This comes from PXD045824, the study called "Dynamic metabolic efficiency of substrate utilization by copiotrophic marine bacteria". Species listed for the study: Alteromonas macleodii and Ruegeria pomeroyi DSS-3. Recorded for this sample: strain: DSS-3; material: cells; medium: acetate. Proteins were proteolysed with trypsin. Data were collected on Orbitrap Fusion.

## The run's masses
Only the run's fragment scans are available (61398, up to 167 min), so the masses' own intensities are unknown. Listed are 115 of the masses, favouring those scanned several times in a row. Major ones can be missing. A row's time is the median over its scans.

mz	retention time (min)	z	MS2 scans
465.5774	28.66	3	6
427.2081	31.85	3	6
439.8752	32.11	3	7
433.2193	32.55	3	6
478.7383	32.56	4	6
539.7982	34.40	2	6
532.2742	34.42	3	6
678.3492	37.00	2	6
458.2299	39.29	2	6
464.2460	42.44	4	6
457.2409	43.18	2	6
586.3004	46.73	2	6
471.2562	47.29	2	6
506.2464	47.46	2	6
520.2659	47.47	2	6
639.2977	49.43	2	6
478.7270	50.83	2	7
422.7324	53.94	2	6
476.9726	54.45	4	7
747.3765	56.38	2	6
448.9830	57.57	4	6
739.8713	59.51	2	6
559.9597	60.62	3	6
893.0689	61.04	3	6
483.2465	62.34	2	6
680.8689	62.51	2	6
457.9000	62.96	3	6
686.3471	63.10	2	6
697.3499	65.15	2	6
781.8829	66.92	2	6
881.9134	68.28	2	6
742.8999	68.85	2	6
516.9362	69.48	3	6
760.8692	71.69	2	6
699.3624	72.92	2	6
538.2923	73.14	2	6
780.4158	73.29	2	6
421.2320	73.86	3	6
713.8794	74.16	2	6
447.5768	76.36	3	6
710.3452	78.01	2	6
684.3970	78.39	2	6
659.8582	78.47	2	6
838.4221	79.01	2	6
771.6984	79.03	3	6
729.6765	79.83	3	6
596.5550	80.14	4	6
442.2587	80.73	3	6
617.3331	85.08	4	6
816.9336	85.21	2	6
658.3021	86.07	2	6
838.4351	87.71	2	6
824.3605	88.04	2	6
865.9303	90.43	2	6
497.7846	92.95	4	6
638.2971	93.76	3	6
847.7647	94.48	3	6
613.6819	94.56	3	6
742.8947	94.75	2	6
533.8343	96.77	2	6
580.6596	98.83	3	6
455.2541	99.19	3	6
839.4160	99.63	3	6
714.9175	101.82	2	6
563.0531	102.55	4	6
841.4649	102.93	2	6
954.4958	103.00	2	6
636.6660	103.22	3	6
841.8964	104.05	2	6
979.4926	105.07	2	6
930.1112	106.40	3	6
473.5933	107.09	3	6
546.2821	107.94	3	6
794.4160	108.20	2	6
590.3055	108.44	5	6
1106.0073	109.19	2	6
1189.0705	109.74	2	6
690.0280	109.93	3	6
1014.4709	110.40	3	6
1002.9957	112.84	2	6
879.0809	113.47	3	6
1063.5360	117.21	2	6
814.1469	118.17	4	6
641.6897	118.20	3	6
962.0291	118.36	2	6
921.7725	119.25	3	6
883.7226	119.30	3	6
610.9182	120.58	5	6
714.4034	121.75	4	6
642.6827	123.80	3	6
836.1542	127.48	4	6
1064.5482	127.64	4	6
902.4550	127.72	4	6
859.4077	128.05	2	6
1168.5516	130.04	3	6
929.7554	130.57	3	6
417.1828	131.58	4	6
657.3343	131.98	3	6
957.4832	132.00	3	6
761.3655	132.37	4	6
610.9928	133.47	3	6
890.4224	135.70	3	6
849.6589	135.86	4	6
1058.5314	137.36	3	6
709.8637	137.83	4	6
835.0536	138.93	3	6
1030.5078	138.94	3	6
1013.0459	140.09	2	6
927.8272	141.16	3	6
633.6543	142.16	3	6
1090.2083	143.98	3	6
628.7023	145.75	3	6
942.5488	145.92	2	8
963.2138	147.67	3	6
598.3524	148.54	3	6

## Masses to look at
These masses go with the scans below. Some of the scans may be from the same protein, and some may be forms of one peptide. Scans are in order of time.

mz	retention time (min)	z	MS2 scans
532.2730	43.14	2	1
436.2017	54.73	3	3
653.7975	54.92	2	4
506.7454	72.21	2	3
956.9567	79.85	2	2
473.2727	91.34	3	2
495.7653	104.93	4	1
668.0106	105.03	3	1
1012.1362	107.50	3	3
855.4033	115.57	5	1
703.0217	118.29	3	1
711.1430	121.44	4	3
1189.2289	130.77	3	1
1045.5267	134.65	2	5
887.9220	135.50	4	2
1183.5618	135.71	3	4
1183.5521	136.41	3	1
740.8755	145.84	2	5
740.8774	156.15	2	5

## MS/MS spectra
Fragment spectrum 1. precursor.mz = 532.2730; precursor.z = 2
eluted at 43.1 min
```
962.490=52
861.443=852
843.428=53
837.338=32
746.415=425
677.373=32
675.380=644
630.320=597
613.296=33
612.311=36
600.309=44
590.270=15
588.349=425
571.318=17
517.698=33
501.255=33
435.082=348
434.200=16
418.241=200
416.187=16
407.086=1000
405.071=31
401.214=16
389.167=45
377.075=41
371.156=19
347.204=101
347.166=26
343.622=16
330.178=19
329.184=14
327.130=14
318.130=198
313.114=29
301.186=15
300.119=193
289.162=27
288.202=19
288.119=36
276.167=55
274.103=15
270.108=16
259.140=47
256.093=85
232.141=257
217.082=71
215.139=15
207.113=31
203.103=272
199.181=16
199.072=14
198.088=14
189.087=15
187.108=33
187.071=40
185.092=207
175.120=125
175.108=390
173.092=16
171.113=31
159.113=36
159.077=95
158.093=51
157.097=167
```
Fragment ions: {"158.093": "y1-NH3", "159.077": "internal AS", "171.113": "internal GL", "173.092": "internal AT", "175.108": "a2", "175.120": "y1", "185.092": "b2-H2O", "187.071": "internal DA", "189.087": "internal TD-CO", "199.072": "internal TD-H2O", "203.103": "b2", "217.082": "internal TD", "256.093": "internal DAS-H2O", "259.140": "y2-NH3", "270.108": "internal TDA-H2O", "274.103": "internal DAS", "276.167": "y2", "288.119": "internal TDA", "300.119": "b3-H2O", "318.130": "b3", "329.184": "y7-H2O(2+)", "330.178": "y3-NH3", "347.204": "y3", "371.156": "b4-H2O", "389.167": "b4", "401.214": "y4-NH3", "418.241": "y4", "571.318": "y6-NH3", "588.349": "y6", "675.380": "y7", "746.415": "y8", "843.428": "y9-H2O", "861.443": "y9", "962.490": "y10"}
Sequences that fit:
* TTDASGLAATR: confident, 99%
Protein: Glutamate/glutamine/aspartate/asparagine ABC transporter, periplasmic substrate-binding protein (SPO0519, Q5LW24)

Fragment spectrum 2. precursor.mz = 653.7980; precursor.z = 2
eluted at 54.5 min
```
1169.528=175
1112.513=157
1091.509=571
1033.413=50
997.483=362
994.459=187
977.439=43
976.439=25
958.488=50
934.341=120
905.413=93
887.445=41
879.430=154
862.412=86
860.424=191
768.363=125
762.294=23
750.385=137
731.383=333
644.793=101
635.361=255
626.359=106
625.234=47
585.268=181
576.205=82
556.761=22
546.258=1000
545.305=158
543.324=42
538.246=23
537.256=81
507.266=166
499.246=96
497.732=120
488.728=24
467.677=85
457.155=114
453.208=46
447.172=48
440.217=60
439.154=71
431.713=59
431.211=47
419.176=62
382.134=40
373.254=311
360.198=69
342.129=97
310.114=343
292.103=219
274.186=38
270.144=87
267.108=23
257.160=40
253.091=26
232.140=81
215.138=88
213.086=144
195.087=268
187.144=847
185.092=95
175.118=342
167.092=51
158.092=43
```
Fragment ions: {"158.092": "y1-NH3", "167.092": "a2", "175.118": "y1", "195.087": "b2", "253.091": "internal DH", "257.160": "y2-NH3", "267.108": "internal HE", "274.186": "y2", "292.103": "b3-H2O", "310.114": "b3", "373.254": "y3", "382.134": "internal DHE", "419.176": "a4", "439.154": "internal GDHE", "447.172": "b4", "467.677": "b8(2+)", "499.246": "y8(2+)", "545.305": "y5", "556.761": "y9(2+)", "585.268": "y10(2+)", "644.793": "parent-H2O(2+)", "731.383": "y6", "762.294": "b6", "860.424": "y7", "934.341": "b8", "997.483": "y8", "1033.413": "b9", "1112.513": "y9", "1169.528": "y10"}
Sequences that fit:
* HGDHEWGDVVR: confident, 99%
Protein: Glutamate/glutamine/aspartate/asparagine ABC transporter, periplasmic substrate-binding protein (SPO0519, Q5LW24)
Further peaks fit a co-eluting peptide: TIPDEDKFQGR (2+), giving b2 215.138, y2 232.140, y3 360.198, y4 507.266, y5 635.361, y6 750.385, y7 879.430, y8 994.459, y9 1091.509

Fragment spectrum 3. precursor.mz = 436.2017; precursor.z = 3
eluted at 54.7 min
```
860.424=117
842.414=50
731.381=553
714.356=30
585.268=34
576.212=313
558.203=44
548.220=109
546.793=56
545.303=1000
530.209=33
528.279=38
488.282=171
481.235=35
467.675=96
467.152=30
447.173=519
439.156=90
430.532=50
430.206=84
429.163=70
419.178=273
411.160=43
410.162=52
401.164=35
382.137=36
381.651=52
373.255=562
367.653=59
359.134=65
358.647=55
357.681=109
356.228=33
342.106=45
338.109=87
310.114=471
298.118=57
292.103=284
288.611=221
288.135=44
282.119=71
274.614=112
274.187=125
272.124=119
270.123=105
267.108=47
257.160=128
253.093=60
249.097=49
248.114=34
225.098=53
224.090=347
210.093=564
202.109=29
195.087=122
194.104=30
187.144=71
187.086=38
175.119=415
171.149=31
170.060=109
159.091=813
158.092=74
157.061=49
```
The same neutral mass as scan 2, in a different charge state and at about the same time. Recurring here: that scan's b8(2+), y1, y2, y3, y5, y6, y7 and y10(2+).
Fragment ions: {"158.092": "y1-NH3", "159.091": "immonium W", "175.119": "y1", "195.087": "b2", "224.090": "b4(2+)", "225.098": "internal DH-CO", "249.097": "internal HE-H2O", "253.093": "internal DH", "257.160": "y2-NH3", "267.108": "internal HE", "272.124": "internal GDV", "274.187": "y2", "282.119": "a3", "288.611": "b5(2+)", "292.103": "b3-H2O", "310.114": "b3", "356.228": "y3-NH3", "357.681": "y6-NH3(2+)", "359.134": "internal WGD", "373.255": "y3", "381.651": "b6(2+)", "382.137": "internal DHE", "410.162": "b7(2+)", "419.178": "a4", "429.163": "b4-H2O", "439.156": "internal GDHE", "447.173": "b4", "467.675": "b8(2+)", "488.282": "y4", "528.279": "y5-NH3", "545.303": "y5", "548.220": "a5", "558.203": "b5-H2O", "576.212": "b5", "585.268": "y10(2+)", "714.356": "y6-NH3", "731.381": "y6", "842.414": "y7-H2O", "860.424": "y7"}
Sequences that fit:
* HGDHEWGDVVR: confident, 99%
Protein: Glutamate/glutamine/aspartate/asparagine ABC transporter, periplasmic substrate-binding protein (SPO0519, Q5LW24)

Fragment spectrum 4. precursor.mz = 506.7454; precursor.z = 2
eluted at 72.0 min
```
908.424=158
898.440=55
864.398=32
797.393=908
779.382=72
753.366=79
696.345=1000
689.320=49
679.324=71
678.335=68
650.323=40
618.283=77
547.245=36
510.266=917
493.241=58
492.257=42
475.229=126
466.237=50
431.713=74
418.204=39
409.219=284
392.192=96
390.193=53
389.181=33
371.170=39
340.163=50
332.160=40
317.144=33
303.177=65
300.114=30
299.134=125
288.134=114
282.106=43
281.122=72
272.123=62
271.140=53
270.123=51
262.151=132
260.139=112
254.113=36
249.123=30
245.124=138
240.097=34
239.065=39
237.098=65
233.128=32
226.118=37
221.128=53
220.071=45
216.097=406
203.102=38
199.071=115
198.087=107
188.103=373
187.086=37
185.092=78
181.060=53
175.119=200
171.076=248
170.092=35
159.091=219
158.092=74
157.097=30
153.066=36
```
Fragment ions: {"158.092": "y1-NH3", "159.091": "immonium W", "175.119": "y1", "185.092": "internal TT-H2O", "188.103": "a2", "198.087": "b2-H2O", "199.071": "b2-NH3", "203.102": "internal TT", "216.097": "b2", "221.128": "internal TF-CO", "245.124": "y2-NH3", "249.123": "internal TF", "260.139": "internal TW-CO", "262.151": "y2", "270.123": "internal TW-H2O", "288.134": "internal TW", "299.134": "b3-H2O", "317.144": "b3", "340.163": "y5-NH3(2+)", "371.170": "internal TTW-H2O", "389.181": "internal TTW", "390.193": "y6-H2O(2+)", "392.192": "y3-NH3", "409.219": "y3", "492.257": "y4-H2O", "493.241": "y4-NH3", "510.266": "y4", "678.335": "y5-H2O", "679.324": "y5-NH3", "696.345": "y5", "779.382": "y6-H2O", "797.393": "y6", "898.440": "y7"}
Sequences that fit:
* NTTWTFSR: confident, 99%
Protein: Glutamate/glutamine/aspartate/asparagine ABC transporter, periplasmic substrate-binding protein (SPO0519, Q5LW24)
Further peaks fit a co-eluting peptide: STPYAAQLAAEDAGR (3+), giving y3 303.177, y4 418.204, y5 547.245, y6 618.283, y7 689.320

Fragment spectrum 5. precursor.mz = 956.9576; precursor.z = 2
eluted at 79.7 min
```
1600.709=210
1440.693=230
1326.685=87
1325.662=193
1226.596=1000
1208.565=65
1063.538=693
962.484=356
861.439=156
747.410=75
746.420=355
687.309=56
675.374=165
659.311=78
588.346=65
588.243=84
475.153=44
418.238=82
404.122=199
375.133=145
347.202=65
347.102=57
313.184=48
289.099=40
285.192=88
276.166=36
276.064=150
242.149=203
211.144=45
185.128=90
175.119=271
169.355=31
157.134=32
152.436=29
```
Relative to scan 1, this peptide measures about 849.37 Da heavier. The peaks in common include that scan's y2, y3, y4, y6, y7, y8, y9 and y10.
Fragment ions: {"157.134": "a2", "175.119": "y1", "185.128": "b2", "242.149": "b3", "276.064": "internal C[Carbamidomethyl]D", "276.166": "y2", "285.192": "a4", "313.184": "b4", "347.102": "internal AC[Carbamidomethyl]D", "347.202": "y3", "375.133": "internal C[Carbamidomethyl]DV", "404.122": "internal GAC[Carbamidomethyl]D", "418.238": "y4", "588.243": "b6", "588.346": "y6", "659.311": "a7", "675.374": "y7", "687.309": "b7", "746.420": "y8", "861.439": "y9", "962.484": "y10", "1063.538": "y11", "1226.596": "y12", "1325.662": "y13", "1440.693": "y14", "1600.709": "y15"}
Sequences that fit:
* LAGAC[Carbamidomethyl]DVYTTDASGLAATR: confident, 99%
Protein: Glutamate/glutamine/aspartate/asparagine ABC transporter, periplasmic substrate-binding protein (SPO0519, Q5LW24)

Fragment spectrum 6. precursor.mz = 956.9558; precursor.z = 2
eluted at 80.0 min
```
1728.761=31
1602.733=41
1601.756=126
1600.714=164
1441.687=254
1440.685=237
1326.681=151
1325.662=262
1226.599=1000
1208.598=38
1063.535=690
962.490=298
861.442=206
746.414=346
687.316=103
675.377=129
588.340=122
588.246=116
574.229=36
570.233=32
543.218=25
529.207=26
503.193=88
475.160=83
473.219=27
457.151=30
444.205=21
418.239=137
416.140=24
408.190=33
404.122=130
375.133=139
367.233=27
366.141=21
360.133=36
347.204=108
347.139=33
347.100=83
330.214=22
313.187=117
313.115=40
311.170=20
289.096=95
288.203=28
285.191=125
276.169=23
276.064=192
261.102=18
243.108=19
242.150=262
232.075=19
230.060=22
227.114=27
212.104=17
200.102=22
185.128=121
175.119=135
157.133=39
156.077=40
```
Same precursor as scan 5 and at about the same time. The peaks in common include that scan's y8, y9, y10, y11, y12, y13, y14 and y15.
Fragment ions: {"157.133": "a2", "175.119": "y1", "185.128": "b2", "200.102": "internal AGA", "232.075": "internal AC[Carbamidomethyl]", "242.150": "b3", "276.064": "internal C[Carbamidomethyl]D", "276.169": "y2", "285.191": "a4", "289.096": "internal GAC[Carbamidomethyl]", "313.187": "b4", "347.100": "internal AC[Carbamidomethyl]D", "347.204": "y3", "360.133": "internal AGAC[Carbamidomethyl]", "375.133": "internal C[Carbamidomethyl]DV", "404.122": "internal GAC[Carbamidomethyl]D", "418.239": "y4", "473.219": "b5", "570.233": "b6-H2O", "588.246": "b6", "588.340": "y6", "675.377": "y7", "687.316": "b7", "746.414": "y8", "861.442": "y9", "962.490": "y10", "1063.535": "y11", "1208.598": "y12-H2O", "1226.599": "y12", "1325.662": "y13", "1440.685": "y14", "1441.687": "y14+i", "1600.714": "y15", "1728.761": "y17"}
Sequences that fit:
* LAGAC[Carbamidomethyl]DVYTTDASGLAATR: confident, 99%
Protein: Glutamate/glutamine/aspartate/asparagine ABC transporter, periplasmic substrate-binding protein (SPO0519, Q5LW24)

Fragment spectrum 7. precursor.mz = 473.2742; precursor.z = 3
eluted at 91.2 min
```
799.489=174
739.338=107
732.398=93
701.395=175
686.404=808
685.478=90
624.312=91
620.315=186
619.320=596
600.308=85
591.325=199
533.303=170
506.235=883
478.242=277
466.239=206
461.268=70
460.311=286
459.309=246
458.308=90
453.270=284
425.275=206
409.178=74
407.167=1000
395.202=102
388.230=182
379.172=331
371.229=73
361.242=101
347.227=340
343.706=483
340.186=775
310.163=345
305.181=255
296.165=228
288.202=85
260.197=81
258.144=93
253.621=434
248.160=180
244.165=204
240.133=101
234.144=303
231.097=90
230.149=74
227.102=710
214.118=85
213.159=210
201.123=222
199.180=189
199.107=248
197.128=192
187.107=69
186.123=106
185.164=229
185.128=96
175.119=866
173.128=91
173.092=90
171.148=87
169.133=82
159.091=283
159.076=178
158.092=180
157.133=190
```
Fragment ions: {"234.144": "y2", "253.621": "b5(2+)", "310.163": "b6(2+)", "340.186": "internal LPE", "343.706": "y6(2+)", "347.227": "y3", "379.172": "a4", "407.167": "b4", "409.178": "internal GDHV", "453.270": "internal LLPE", "460.311": "y4", "478.242": "a5", "506.235": "b5", "591.325": "a6", "619.320": "b6", "686.404": "y6", "732.398": "b7", "799.489": "y7"}
Sequences that fit:
* PGDHVLLPEIISK: confident, 99%
Protein: Glutamate/glutamine/aspartate/asparagine ABC transporter, periplasmic substrate-binding protein (SPO0519, Q5LW24)

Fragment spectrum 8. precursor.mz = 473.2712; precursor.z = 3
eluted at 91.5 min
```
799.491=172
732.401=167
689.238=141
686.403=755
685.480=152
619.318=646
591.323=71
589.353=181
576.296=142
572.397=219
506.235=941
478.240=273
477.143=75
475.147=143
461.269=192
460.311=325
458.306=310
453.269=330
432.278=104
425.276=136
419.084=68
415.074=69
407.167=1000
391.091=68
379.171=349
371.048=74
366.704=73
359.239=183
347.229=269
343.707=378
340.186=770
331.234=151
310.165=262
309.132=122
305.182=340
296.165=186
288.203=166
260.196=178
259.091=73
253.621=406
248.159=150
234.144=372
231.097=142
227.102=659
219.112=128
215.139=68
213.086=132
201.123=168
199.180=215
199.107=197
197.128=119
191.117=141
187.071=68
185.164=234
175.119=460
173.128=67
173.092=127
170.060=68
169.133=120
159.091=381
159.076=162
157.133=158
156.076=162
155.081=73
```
The same precursor as scan 7 and at about the same time. The peaks in common include that scan's b6(2+), b7, y2, y3, y4, y6, y6(2+) and y7.
Fragment ions: {"155.081": "b2", "234.144": "y2", "253.621": "b5(2+)", "310.165": "b6(2+)", "340.186": "internal LPE", "343.707": "y6(2+)", "347.229": "y3", "366.704": "b7(2+)", "379.171": "a4", "407.167": "b4", "453.269": "internal LLPE", "460.311": "y4", "478.240": "a5", "506.235": "b5", "589.353": "y5", "591.323": "a6", "619.318": "b6", "686.403": "y6", "732.401": "b7", "799.491": "y7"}
Sequences that fit:
* PGDHVLLPEIISK: confident, 99%
Protein: Glutamate/glutamine/aspartate/asparagine ABC transporter, periplasmic substrate-binding protein (SPO0519, Q5LW24)

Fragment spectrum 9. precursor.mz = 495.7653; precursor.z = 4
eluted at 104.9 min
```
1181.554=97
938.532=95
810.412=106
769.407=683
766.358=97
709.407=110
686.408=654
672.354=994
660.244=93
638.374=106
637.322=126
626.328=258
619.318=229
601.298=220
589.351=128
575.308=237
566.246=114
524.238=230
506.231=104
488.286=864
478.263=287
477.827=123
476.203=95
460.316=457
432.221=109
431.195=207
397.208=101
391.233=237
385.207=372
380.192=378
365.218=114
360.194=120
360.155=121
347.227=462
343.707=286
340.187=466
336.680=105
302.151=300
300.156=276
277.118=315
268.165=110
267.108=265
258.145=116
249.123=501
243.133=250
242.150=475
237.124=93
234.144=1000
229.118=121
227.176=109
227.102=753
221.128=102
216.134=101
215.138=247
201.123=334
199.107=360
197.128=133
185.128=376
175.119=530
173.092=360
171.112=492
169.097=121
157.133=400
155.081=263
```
Compared with scan 7, this peptide measures about 562.23 Da heavier. Recurring here: that scan's y2, y3, y4, y6 and y6(2+). Moved by the same mass: that scan's b6 to 1181.554 (b11 here).
Fragment ions: {"155.081": "b2-H2O", "173.092": "b2", "216.134": "y2-H2O", "234.144": "y2", "302.151": "b3-H2O", "340.187": "internal LPE", "343.707": "y6(2+)", "347.227": "y3", "431.195": "b4-H2O", "460.316": "y4", "476.203": "b9-H2O(2+)", "506.231": "internal PGDHV", "589.351": "y5", "619.318": "internal PGDHVL", "686.408": "y6", "709.407": "y13(2+)", "1181.554": "b11"}
Sequences that fit:
* ATFENPGDHVLLPEIISK: fairly confident, 90%
Protein: Glutamate/glutamine/aspartate/asparagine ABC transporter, periplasmic substrate-binding protein (SPO0519, Q5LW24)
Further peaks fit a co-eluting peptide: AVALMDLPPGLEEK (3+), giving b2 171.112, b3 242.150, b6 601.298, y6 672.354, y7 769.407

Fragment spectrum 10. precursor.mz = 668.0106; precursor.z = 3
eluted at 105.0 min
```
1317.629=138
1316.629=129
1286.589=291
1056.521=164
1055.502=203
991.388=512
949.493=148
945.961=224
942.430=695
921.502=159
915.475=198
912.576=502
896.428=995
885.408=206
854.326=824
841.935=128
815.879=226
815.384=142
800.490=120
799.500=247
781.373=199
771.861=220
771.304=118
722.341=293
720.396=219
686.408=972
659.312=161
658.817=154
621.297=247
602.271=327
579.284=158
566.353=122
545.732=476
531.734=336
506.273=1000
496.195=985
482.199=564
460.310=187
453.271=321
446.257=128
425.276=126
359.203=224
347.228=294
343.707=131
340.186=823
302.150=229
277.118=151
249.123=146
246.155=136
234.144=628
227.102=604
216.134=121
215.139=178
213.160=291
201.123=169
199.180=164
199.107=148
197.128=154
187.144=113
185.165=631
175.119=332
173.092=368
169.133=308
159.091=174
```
Relative to scan 9, this peptide measures about 21.98 Da heavier. The peaks in common include that scan's b2, y2, y3, y4, y6 and y6(2+). Shifted by that mass, divided by the ion's charge: scan 9's y13(2+) to 720.396.
Fragment ions: {"173.092": "b2", "216.134": "y2-H2O", "234.144": "y2", "302.150": "b3-H2O", "340.186": "internal LPE", "343.707": "y6(2+)", "347.228": "y3", "453.271": "internal LLPE", "460.310": "y4", "496.195": "b9(2+)", "545.732": "b10(2+)", "602.271": "b11(2+)", "658.817": "b12(2+)", "686.408": "y6", "720.396": "y13(2+)", "771.861": "b14(2+)", "799.500": "y7", "841.935": "y15(2+)", "854.326": "b8", "912.576": "y8", "915.475": "y16(2+)", "991.388": "b9", "1316.629": "b12", "1317.629": "b12+i"}
Sequences that fit:
* ATFENPGDHVLLPEIISK with a sodium ion in place of a proton (+21.982 Da); the site is not settled: fairly confident, 90%
Protein: Glutamate/glutamine/aspartate/asparagine ABC transporter, periplasmic substrate-binding protein (SPO0519, Q5LW24)

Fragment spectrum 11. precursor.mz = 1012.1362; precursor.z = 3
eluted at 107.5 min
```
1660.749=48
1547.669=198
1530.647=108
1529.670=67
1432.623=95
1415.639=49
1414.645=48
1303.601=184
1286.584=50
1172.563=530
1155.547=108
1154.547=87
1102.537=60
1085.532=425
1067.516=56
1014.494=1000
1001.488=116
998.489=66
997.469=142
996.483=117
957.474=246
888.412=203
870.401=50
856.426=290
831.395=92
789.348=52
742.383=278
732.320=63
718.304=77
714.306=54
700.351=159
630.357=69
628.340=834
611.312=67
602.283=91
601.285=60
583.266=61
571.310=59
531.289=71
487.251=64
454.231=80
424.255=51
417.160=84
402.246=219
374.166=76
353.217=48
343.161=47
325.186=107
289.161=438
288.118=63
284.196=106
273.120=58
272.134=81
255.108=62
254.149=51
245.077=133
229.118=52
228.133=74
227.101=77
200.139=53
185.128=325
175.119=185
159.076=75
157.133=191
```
Fragment ions: {"157.133": "a2", "159.076": "internal SA", "175.119": "y1", "185.128": "b2", "200.139": "internal NI-CO", "227.101": "internal PE", "228.133": "internal NI", "229.118": "internal ID", "245.077": "internal DE", "255.108": "internal SAN-H2O", "272.134": "y2-NH3", "273.120": "internal SAN", "284.196": "b3", "288.118": "internal SAE", "289.161": "y2", "343.161": "internal NID", "353.217": "b4-H2O", "374.166": "internal TSAN", "402.246": "y3", "417.160": "internal SAEE", "424.255": "b5-H2O", "454.231": "internal NPEI", "531.289": "y4", "571.310": "b6", "611.312": "y5-NH3", "628.340": "y5", "700.351": "b7", "742.383": "y6", "831.395": "b8", "856.426": "y7", "870.401": "b9-H2O", "888.412": "b9", "957.474": "y8", "996.483": "y9-H2O", "997.469": "y9-NH3", "1001.488": "b10", "1014.494": "y9", "1067.516": "y10-H2O", "1085.532": "y10", "1102.537": "b11", "1154.547": "y11-H2O", "1155.547": "y11-NH3", "1172.563": "y11", "1286.584": "y12-NH3", "1303.601": "y12", "1414.645": "y13-H2O", "1415.639": "y13-H2O+i", "1529.670": "y14-H2O", "1530.647": "y14-NH3", "1547.669": "y14", "1660.749": "y15"}
Sequences that fit:
* ALVSAEEMGITSANIDEMSAGTNNPEINR: confident, 99%
Protein: Glutamate/glutamine/aspartate/asparagine ABC transporter, periplasmic substrate-binding protein (SPO0519, Q5LW24)

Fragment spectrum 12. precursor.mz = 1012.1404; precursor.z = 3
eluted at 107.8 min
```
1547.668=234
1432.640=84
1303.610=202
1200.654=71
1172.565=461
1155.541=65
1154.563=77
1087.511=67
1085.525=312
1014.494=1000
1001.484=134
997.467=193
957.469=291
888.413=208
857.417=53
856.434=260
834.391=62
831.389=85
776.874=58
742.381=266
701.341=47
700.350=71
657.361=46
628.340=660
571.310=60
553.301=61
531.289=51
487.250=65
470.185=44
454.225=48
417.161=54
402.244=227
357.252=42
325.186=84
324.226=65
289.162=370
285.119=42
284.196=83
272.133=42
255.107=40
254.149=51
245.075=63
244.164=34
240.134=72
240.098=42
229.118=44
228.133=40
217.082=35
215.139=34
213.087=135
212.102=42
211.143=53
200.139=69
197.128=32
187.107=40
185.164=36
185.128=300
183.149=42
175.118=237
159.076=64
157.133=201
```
Same precursor as scan 11 and at about the same time. Recurring here: that scan's y6, y7, y8, y9, y10, y11, y12 and y14.
Fragment ions: {"157.133": "a2", "159.076": "internal SA", "175.118": "y1", "185.128": "b2", "187.107": "internal VS", "197.128": "internal IT-H2O", "200.139": "internal NI-CO", "212.102": "internal NP", "215.139": "internal IT", "217.082": "internal DE-CO", "228.133": "internal NI", "229.118": "internal ID", "245.075": "internal DE", "272.133": "y2-NH3", "284.196": "b3", "289.162": "y2", "402.244": "y3", "417.161": "internal SAEE", "454.225": "internal NPEI", "531.289": "y4", "553.301": "b6-H2O", "571.310": "b6", "628.340": "y5", "700.350": "b7", "742.381": "y6", "831.389": "b8", "856.434": "y7", "888.413": "b9", "957.469": "y8", "997.467": "y9-NH3", "1001.484": "b10", "1014.494": "y9", "1085.525": "y10", "1154.563": "y11-H2O", "1155.541": "y11-NH3", "1172.565": "y11", "1303.610": "y12", "1432.640": "y13", "1547.668": "y14"}
Sequences that fit:
* ALVSAEEMGITSANIDEMSAGTNNPEINR: confident, 99%
Protein: Glutamate/glutamine/aspartate/asparagine ABC transporter, periplasmic substrate-binding protein (SPO0519, Q5LW24)

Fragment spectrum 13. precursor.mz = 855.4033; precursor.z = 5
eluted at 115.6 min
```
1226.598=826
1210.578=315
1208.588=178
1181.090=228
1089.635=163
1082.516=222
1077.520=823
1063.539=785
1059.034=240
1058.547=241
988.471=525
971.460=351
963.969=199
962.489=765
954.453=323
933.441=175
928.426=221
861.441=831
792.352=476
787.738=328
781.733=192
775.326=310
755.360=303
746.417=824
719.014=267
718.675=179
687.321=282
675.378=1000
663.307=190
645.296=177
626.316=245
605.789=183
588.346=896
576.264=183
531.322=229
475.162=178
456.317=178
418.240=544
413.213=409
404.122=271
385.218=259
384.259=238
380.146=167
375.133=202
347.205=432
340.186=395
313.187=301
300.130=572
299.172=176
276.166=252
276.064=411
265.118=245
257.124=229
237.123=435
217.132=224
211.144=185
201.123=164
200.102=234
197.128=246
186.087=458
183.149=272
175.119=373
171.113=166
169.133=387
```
Against scan 5, the neutral mass is about 2360.08 Da heavier. The peaks in common include that scan's y4, y6, y7, y8, y9, y10, y11 and y12.
Fragment ions: {"169.133": "internal PV-CO", "171.113": "internal GL", "175.119": "y1", "183.149": "internal PI-CO", "186.087": "b2", "197.128": "internal PV", "200.102": "internal AQ", "201.123": "internal IS", "211.144": "internal PI", "237.123": "internal YT-CO", "257.124": "internal QQ", "265.118": "internal YT", "276.064": "internal C[Carbamidomethyl]D", "276.166": "y2", "300.130": "b3", "313.187": "internal LAGA", "340.186": "internal PIE", "347.205": "y3", "375.133": "internal C[Carbamidomethyl]DV", "380.146": "internal SYE", "385.218": "a4", "404.122": "internal GAC[Carbamidomethyl]D", "413.213": "b4", "418.240": "y4", "531.322": "y5", "588.346": "y6", "626.316": "internal PIETNA", "645.296": "b6-H2O", "663.307": "b6", "675.378": "y7", "746.417": "y8", "775.326": "b7-NH3", "792.352": "b7", "861.441": "y9", "962.489": "y10", "988.471": "b9", "1063.539": "y11", "1208.588": "y12-H2O", "1226.598": "y12"}
Sequences that fit:
* ANNISYEPVPIETNAEAQQQYLAGAC[Carbamidomethyl]DVYTTDASGLAATR: fairly confident, 90%
Protein: Glutamate/glutamine/aspartate/asparagine ABC transporter, periplasmic substrate-binding protein (SPO0519, Q5LW24)

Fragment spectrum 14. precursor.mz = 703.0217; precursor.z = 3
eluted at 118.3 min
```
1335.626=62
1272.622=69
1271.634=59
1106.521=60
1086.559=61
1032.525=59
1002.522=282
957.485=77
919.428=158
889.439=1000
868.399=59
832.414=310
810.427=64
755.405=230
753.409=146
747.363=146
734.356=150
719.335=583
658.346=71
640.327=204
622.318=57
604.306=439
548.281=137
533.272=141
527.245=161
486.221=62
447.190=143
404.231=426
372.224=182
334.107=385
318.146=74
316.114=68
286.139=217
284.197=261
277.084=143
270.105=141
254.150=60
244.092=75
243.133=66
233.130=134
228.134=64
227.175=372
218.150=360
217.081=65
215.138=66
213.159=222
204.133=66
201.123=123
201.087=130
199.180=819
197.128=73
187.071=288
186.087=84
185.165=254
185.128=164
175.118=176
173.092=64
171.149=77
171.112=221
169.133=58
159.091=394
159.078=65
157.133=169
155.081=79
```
Fragment ions: {"159.078": "internal GT", "159.091": "immonium W", "171.112": "internal LG", "173.092": "internal AE-CO", "187.071": "internal EG", "197.128": "internal TL-H2O", "199.180": "a2", "201.087": "internal AE", "201.123": "y2-NH3", "215.138": "internal TL", "217.081": "internal SE", "218.150": "y2", "227.175": "b2", "277.084": "internal EM[Oxidation]", "284.197": "b3", "286.139": "internal GLD", "316.114": "internal DAE", "318.146": "internal M[Oxidation]LG", "334.107": "internal GEM[Oxidation]", "404.231": "y3", "447.190": "internal LGEM[Oxidation]", "533.272": "y4", "604.306": "y5", "640.327": "b7-H2O", "658.346": "b7", "719.335": "y6", "753.409": "b8-H2O", "810.427": "b9-H2O", "832.414": "y7", "889.439": "y8", "957.485": "b10", "1002.522": "y9", "1335.626": "y12"}
Sequences that fit:
* ILGSEGTLGEM[Oxidation]LGLDAEWAK with an M+1 precursor: confident, 99%
Protein: Glutamate/glutamine/aspartate/asparagine ABC transporter, periplasmic substrate-binding protein (SPO0519, Q5LW24)

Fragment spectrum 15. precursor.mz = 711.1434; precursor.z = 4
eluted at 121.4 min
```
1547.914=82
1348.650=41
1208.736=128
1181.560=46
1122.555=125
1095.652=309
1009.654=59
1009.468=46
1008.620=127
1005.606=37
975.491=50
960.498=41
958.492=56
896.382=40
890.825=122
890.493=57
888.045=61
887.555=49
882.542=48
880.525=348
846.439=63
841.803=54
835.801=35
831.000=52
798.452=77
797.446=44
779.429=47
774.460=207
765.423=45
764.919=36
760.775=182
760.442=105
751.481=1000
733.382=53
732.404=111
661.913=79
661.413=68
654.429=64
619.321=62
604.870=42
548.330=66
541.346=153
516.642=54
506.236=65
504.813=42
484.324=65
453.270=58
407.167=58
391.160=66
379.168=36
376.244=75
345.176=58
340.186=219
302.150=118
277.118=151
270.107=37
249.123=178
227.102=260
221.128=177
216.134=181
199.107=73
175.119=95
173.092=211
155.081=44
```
Against scan 9, the neutral mass is about 861.51 Da heavier. Shared peaks include that scan's b2 and b11. Moved by the same mass, divided by the ion's charge: scan 9's y2 to 1095.652 (y10 here), y3 to 1208.736 (y11 here), y6 to 1547.914 (y14 here), y6(2+) to 774.460 (y14(2+) here).
Fragment ions: {"155.081": "b2-H2O", "173.092": "b2", "175.119": "y1", "199.107": "internal PE-CO", "216.134": "internal SK", "221.128": "internal TF-CO", "227.102": "internal PE", "249.123": "internal TF", "270.107": "internal PGD", "277.118": "internal FE", "302.150": "b3-H2O", "340.186": "internal LPE", "345.176": "internal SKE", "376.244": "y7(2+)", "391.160": "internal FEN", "407.167": "internal PGDH", "453.270": "internal LLPE", "484.324": "y4", "504.813": "y9(2+)", "506.236": "internal PGDHV", "516.642": "y14(3+)", "541.346": "y5", "548.330": "y10(2+)", "604.870": "y11(2+)", "619.321": "internal PGDHVL", "654.429": "y6", "661.413": "y12(2+)", "661.913": "y12(2+)+i", "751.481": "y7", "760.442": "y21(3+)", "760.775": "y21(3+)+i", "774.460": "y14(2+)", "798.452": "y22(3+)", "831.000": "y15(2+)", "880.525": "y8", "890.493": "y24(3+)", "890.825": "y24(3+)+i", "1005.606": "y18(2+)", "1008.620": "y9", "1095.652": "y10", "1181.560": "b11", "1208.736": "y11", "1547.914": "y14"}
Sequences that fit:
* ATFENPGDHVLLPEIISKEPLGPLVR: confident, 99%
Protein: Glutamate/glutamine/aspartate/asparagine ABC transporter, periplasmic substrate-binding protein (SPO0519, Q5LW24)

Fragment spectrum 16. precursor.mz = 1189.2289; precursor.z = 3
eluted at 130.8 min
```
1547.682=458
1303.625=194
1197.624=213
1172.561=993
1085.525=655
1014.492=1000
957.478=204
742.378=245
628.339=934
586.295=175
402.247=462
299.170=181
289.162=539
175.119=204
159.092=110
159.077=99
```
Fragment ions: {"159.077": "internal SA", "159.092": "immonium W", "175.119": "y1", "289.162": "y2", "299.170": "internal LNA", "402.247": "y3", "586.295": "b5", "628.339": "y5", "742.378": "y6", "957.478": "y8", "1014.492": "y9", "1085.525": "y10", "1172.561": "y11", "1303.625": "y12", "1547.682": "y14"}
Sequences that fit:
* WTLNALVSAEEM[Oxidation]GITSANIDEMSAGTNNPEINR with an M+1 precursor: fairly confident, 85%
* something unlisted: doubtful, 15%
Protein: Glutamate/glutamine/aspartate/asparagine ABC transporter, periplasmic substrate-binding protein (SPO0519, Q5LW24)

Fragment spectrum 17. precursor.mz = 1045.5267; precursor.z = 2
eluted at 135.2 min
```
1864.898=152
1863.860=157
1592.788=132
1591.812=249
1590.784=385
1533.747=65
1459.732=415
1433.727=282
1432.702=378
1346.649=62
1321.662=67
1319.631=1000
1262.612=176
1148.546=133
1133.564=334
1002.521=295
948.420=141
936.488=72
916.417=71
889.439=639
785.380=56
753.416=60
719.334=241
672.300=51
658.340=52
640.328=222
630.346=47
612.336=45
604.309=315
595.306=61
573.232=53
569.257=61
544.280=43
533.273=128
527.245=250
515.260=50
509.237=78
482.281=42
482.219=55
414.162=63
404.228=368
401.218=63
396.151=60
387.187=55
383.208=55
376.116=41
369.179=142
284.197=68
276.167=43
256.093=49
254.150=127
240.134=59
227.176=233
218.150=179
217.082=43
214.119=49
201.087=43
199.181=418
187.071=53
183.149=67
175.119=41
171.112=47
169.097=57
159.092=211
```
Fragment ions: {"159.092": "immonium W", "171.112": "internal LG", "187.071": "internal EG", "199.181": "a2", "201.087": "internal AE", "217.082": "internal SE", "218.150": "y2", "227.176": "b2", "284.197": "b3", "387.187": "internal LGSE", "404.228": "y3", "515.260": "y4-H2O", "533.273": "y4", "604.309": "y5", "630.346": "a7", "640.328": "b7-H2O", "658.340": "b7", "719.334": "y6", "753.416": "b8-H2O", "889.439": "y8", "1002.521": "y9", "1133.564": "y10", "1262.612": "y11", "1319.631": "y12", "1432.702": "y13", "1533.747": "y14", "1590.784": "y15", "1863.860": "y18"}
Sequences that fit:
* ILGSEGTLGEMLGLDAEWAK: confident, 99%
Protein: Glutamate/glutamine/aspartate/asparagine ABC transporter, periplasmic substrate-binding protein (SPO0519, Q5LW24)

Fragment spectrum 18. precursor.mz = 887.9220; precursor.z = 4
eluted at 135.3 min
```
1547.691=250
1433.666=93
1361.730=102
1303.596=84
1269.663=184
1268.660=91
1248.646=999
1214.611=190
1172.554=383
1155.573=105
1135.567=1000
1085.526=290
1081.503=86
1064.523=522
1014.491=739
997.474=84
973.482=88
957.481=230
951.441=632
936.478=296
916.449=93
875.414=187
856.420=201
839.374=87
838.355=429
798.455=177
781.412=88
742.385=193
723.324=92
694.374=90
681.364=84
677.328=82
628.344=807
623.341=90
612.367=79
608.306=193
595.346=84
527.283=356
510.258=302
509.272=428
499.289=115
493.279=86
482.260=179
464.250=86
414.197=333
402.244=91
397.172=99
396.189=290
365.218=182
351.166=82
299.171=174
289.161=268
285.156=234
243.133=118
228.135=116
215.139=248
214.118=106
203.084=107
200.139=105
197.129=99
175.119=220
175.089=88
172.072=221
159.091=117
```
Relative to scan 12, this peptide measures about 514.26 Da heavier. The peaks in common include that scan's y6, y7, y8, y9, y10, y11, y12 and y14. Shifted by that mass: that scan's b3 to 798.455 (b7 here), b7 to 1214.611 (b11 here).
Fragment ions: {"159.091": "immonium W", "175.119": "y1", "289.161": "y2", "299.171": "internal LNA", "402.244": "y3", "414.197": "internal ANID", "628.344": "y5", "681.364": "b6-H2O", "742.385": "y6", "781.412": "b7-NH3", "798.455": "b7", "856.420": "y7", "957.481": "y8", "997.474": "y9-NH3", "1014.491": "y9", "1085.526": "y10", "1172.554": "y11", "1214.611": "b11", "1303.596": "y12", "1547.691": "y14"}
Sequences that fit:
* WTLNALVSAEEMGITSANIDEMSAGTNNPEINR: fairly confident, 90%
Protein: Glutamate/glutamine/aspartate/asparagine ABC transporter, periplasmic substrate-binding protein (SPO0519, Q5LW24)

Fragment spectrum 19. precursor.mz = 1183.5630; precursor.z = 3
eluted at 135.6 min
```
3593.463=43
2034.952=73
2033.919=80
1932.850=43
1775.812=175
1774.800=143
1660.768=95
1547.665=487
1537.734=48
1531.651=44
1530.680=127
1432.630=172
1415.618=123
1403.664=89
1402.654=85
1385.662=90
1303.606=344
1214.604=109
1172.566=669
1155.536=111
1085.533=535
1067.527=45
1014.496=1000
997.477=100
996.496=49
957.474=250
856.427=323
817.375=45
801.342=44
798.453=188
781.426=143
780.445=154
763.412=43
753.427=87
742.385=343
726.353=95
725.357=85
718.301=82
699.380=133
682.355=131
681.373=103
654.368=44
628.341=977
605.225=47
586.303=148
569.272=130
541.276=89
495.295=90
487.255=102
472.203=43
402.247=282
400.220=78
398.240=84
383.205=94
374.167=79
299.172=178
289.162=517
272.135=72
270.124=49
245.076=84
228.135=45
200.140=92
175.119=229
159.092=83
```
The same neutral mass as scan 18, in a different charge state and at about the same time. Shared peaks include scan 18's y6, y7, y8, y9, y10, y11, y12 and y14.
Fragment ions: {"159.092": "immonium W", "175.119": "y1", "200.140": "internal LN-CO", "228.135": "internal LN", "245.076": "internal DE", "270.124": "b2-H2O", "272.135": "y2-NH3", "289.162": "y2", "299.172": "internal LNA", "374.167": "internal TSAN", "383.205": "b3-H2O", "398.240": "internal NALV", "400.220": "internal TLNA", "402.247": "y3", "472.203": "internal NIDE", "569.272": "b5-NH3", "586.303": "b5", "628.341": "y5", "681.373": "b6-H2O", "682.355": "b6-NH3", "699.380": "b6", "725.357": "y6-NH3", "742.385": "y6", "780.445": "b7-H2O", "781.426": "b7-NH3", "798.453": "b7", "856.427": "y7", "957.474": "y8", "997.477": "y9-NH3", "1014.496": "y9", "1067.527": "y10-H2O", "1085.533": "y10", "1155.536": "y11-NH3", "1172.566": "y11", "1214.604": "b11", "1303.606": "y12", "1415.618": "y13-NH3", "1547.665": "y14", "1660.768": "y15", "1774.800": "y16", "1775.812": "y16+i", "2033.919": "y19"}
Sequences that fit:
* WTLNALVSAEEMGITSANIDEMSAGTNNPEINR: confident, 99%
Protein: Glutamate/glutamine/aspartate/asparagine ABC transporter, periplasmic substrate-binding protein (SPO0519, Q5LW24)

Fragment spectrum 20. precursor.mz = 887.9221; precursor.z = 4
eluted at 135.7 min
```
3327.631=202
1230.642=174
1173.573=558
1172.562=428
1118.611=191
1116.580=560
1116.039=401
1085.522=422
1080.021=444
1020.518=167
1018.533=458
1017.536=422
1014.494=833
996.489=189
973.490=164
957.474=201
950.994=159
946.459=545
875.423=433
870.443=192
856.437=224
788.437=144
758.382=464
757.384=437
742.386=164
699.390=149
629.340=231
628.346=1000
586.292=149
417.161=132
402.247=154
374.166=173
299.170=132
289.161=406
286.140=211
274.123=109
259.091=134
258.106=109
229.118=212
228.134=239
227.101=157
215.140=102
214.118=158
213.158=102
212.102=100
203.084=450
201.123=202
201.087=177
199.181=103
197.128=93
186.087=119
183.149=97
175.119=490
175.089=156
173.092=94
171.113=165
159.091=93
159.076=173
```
The same precursor as scan 18 and at about the same time. Recurring here: that scan's y3, y5, y6, y7, y8, y9, y10 and y11.
Fragment ions: {"159.091": "immonium W", "175.119": "y1", "289.161": "y2", "299.170": "internal LNA", "374.166": "internal TSAN", "402.247": "y3", "417.161": "internal SAEE", "586.292": "b5", "628.346": "y5", "699.390": "b6", "742.386": "y6", "856.437": "y7", "957.474": "y8", "996.489": "y9-H2O", "1014.494": "y9", "1085.522": "y10", "1172.562": "y11", "1173.573": "y11+i"}
Sequences that fit:
* WTLNALVSAEEMGITSANIDEMSAGTNNPEINR: fairly confident, 90%
Protein: Glutamate/glutamine/aspartate/asparagine ABC transporter, periplasmic substrate-binding protein (SPO0519, Q5LW24)

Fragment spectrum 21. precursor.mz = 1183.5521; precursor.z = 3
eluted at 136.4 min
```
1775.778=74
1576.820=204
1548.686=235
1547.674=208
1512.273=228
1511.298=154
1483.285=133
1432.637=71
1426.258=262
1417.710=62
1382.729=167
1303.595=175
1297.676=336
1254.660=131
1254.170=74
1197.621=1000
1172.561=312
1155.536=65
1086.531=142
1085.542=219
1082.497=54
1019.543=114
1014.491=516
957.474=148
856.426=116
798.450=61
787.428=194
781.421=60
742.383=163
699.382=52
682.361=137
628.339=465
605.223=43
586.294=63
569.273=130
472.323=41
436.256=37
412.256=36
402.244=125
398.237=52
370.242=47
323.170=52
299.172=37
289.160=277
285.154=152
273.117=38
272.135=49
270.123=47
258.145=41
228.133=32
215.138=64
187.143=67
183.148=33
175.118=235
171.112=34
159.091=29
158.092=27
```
The same neutral mass as scan 18, at another charge. Recurring here: scan 18's y5, y6, y7, y8, y9, y11, y12 and y14.
Fragment ions: {"158.092": "y1-NH3", "159.091": "immonium W", "175.118": "y1", "187.143": "internal TL-CO", "215.138": "internal TL", "228.133": "internal LN", "258.145": "internal VSA", "270.123": "b2-H2O", "272.135": "y2-NH3", "273.117": "internal SAN", "289.160": "y2", "299.172": "internal LNA", "402.244": "y3", "412.256": "internal LNAL", "569.273": "b5-NH3", "586.294": "b5", "628.339": "y5", "682.361": "b6-NH3", "699.382": "b6", "742.383": "y6", "781.421": "b7-NH3", "798.450": "b7", "856.426": "y7", "957.474": "y8", "1014.491": "y9", "1085.542": "b10", "1155.536": "y11-NH3", "1172.561": "y11", "1303.595": "y12", "1432.637": "y13", "1547.674": "y14", "1548.686": "y14+i"}
Sequences that fit:
* WTLNALVSAEEMGITSANIDEMSAGTNNPEINR: fairly confident, 90%
Protein: Glutamate/glutamine/aspartate/asparagine ABC transporter, periplasmic substrate-binding protein (SPO0519, Q5LW24)
Further peaks fit a co-eluting peptide: IGNLMGLSGLSLPTGTPAC[Carbamidomethyl]GLTLLGRPDGEEALLR (3+), giving b2 171.112, b3 285.154, b4 398.237, y4 472.323, y7 787.428

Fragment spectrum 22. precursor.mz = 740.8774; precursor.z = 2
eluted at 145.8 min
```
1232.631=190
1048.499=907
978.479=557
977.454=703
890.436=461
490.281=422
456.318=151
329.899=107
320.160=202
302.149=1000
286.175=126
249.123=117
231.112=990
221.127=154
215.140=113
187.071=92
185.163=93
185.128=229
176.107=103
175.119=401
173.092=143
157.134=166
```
Fragment ions: {"157.134": "internal AL-CO", "173.092": "internal TA", "175.119": "y1", "185.128": "internal AL", "187.071": "internal GE", "221.127": "a2", "231.112": "b2-H2O", "249.123": "b2", "286.175": "internal TAL", "302.149": "b3-H2O", "320.160": "b3", "490.281": "y4", "890.436": "y8", "1048.499": "y10", "1232.631": "y12"}
Sequences that fit:
* FTALASGEVDMLAR: confident, 99%
Protein: Glutamate/glutamine/aspartate/asparagine ABC transporter, periplasmic substrate-binding protein (SPO0519, Q5LW24)

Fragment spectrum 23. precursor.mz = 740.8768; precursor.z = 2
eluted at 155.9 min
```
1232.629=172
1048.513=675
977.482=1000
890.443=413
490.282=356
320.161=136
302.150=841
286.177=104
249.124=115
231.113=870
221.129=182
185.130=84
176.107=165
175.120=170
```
The same precursor as scan 22, but 10 min later. Recurring here: that scan's b2, b3, y1, y4, y8, y10 and y12.
Fragment ions: {"175.120": "y1", "185.130": "internal AL", "221.129": "a2", "231.113": "b2-H2O", "249.124": "b2", "286.177": "internal TAL", "302.150": "b3-H2O", "320.161": "b3", "490.282": "y4", "890.443": "y8", "977.482": "y9", "1048.513": "y10", "1232.629": "y12"}
Sequences that fit:
* FTALASGEVDMLAR: confident, 99%
Protein: Glutamate/glutamine/aspartate/asparagine ABC transporter, periplasmic substrate-binding protein (SPO0519, Q5LW24)

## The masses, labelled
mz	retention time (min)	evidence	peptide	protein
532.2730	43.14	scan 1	TTDASGLAATR	Glutamate/glutamine/aspartate/asparagine ABC transporter, periplasmic substrate-binding protein (Q5LW24)
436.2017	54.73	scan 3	HGDHEWGDVVR	Glutamate/glutamine/aspartate/asparagine ABC transporter, periplasmic substrate-binding protein (Q5LW24)
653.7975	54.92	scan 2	HGDHEWGDVVR	Glutamate/glutamine/aspartate/asparagine ABC transporter, periplasmic substrate-binding protein (Q5LW24)
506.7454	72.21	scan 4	NTTWTFSR	Glutamate/glutamine/aspartate/asparagine ABC transporter, periplasmic substrate-binding protein (Q5LW24)
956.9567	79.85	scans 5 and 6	LAGAC[Carbamidomethyl]DVYTTDASGLAATR	Glutamate/glutamine/aspartate/asparagine ABC transporter, periplasmic substrate-binding protein (Q5LW24)
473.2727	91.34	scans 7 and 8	PGDHVLLPEIISK	Glutamate/glutamine/aspartate/asparagine ABC transporter, periplasmic substrate-binding protein (Q5LW24)
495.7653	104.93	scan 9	ATFENPGDHVLLPEIISK	Glutamate/glutamine/aspartate/asparagine ABC transporter, periplasmic substrate-binding protein (Q5LW24)
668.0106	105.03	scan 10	ATFENPGDHVLLPEIISK, carrying a sodium ion in place of a proton (+21.982 Da) at an undetermined site	Glutamate/glutamine/aspartate/asparagine ABC transporter, periplasmic substrate-binding protein (Q5LW24)
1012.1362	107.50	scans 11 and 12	ALVSAEEMGITSANIDEMSAGTNNPEINR	Glutamate/glutamine/aspartate/asparagine ABC transporter, periplasmic substrate-binding protein (Q5LW24)
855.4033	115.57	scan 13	ANNISYEPVPIETNAEAQQQYLAGAC[Carbamidomethyl]DVYTTDASGLAATR	Glutamate/glutamine/aspartate/asparagine ABC transporter, periplasmic substrate-binding protein (Q5LW24)
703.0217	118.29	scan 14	ILGSEGTLGEM[Oxidation]LGLDAEWAK with an M+1 precursor	Glutamate/glutamine/aspartate/asparagine ABC transporter, periplasmic substrate-binding protein (Q5LW24)
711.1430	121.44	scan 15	ATFENPGDHVLLPEIISKEPLGPLVR	Glutamate/glutamine/aspartate/asparagine ABC transporter, periplasmic substrate-binding protein (Q5LW24)
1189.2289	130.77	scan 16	WTLNALVSAEEM[Oxidation]GITSANIDEMSAGTNNPEINR with an M+1 precursor	Glutamate/glutamine/aspartate/asparagine ABC transporter, periplasmic substrate-binding protein (Q5LW24)
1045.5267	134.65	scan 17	ILGSEGTLGEMLGLDAEWAK	Glutamate/glutamine/aspartate/asparagine ABC transporter, periplasmic substrate-binding protein (Q5LW24)
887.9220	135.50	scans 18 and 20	WTLNALVSAEEMGITSANIDEMSAGTNNPEINR	Glutamate/glutamine/aspartate/asparagine ABC transporter, periplasmic substrate-binding protein (Q5LW24)
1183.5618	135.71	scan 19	WTLNALVSAEEMGITSANIDEMSAGTNNPEINR	Glutamate/glutamine/aspartate/asparagine ABC transporter, periplasmic substrate-binding protein (Q5LW24)
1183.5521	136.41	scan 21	WTLNALVSAEEMGITSANIDEMSAGTNNPEINR	Glutamate/glutamine/aspartate/asparagine ABC transporter, periplasmic substrate-binding protein (Q5LW24)
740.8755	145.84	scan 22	FTALASGEVDMLAR	Glutamate/glutamine/aspartate/asparagine ABC transporter, periplasmic substrate-binding protein (Q5LW24)
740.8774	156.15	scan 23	FTALASGEVDMLAR	Glutamate/glutamine/aspartate/asparagine ABC transporter, periplasmic substrate-binding protein (Q5LW24)

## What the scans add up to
- Scans 1, 2, 3, 4, 5, 6, 7, 8, 9, 10, 11, 12, 13, 14, 15, 16, 17, 18, 19, 20, 21, 22 and 23: 12 peptides of Glutamate/glutamine/aspartate/asparagine ABC transporter, periplasmic substrate-binding protein (SPO0519, Q5LW24). These scans cover residues 129-150 and 206-335 of its 380 residues.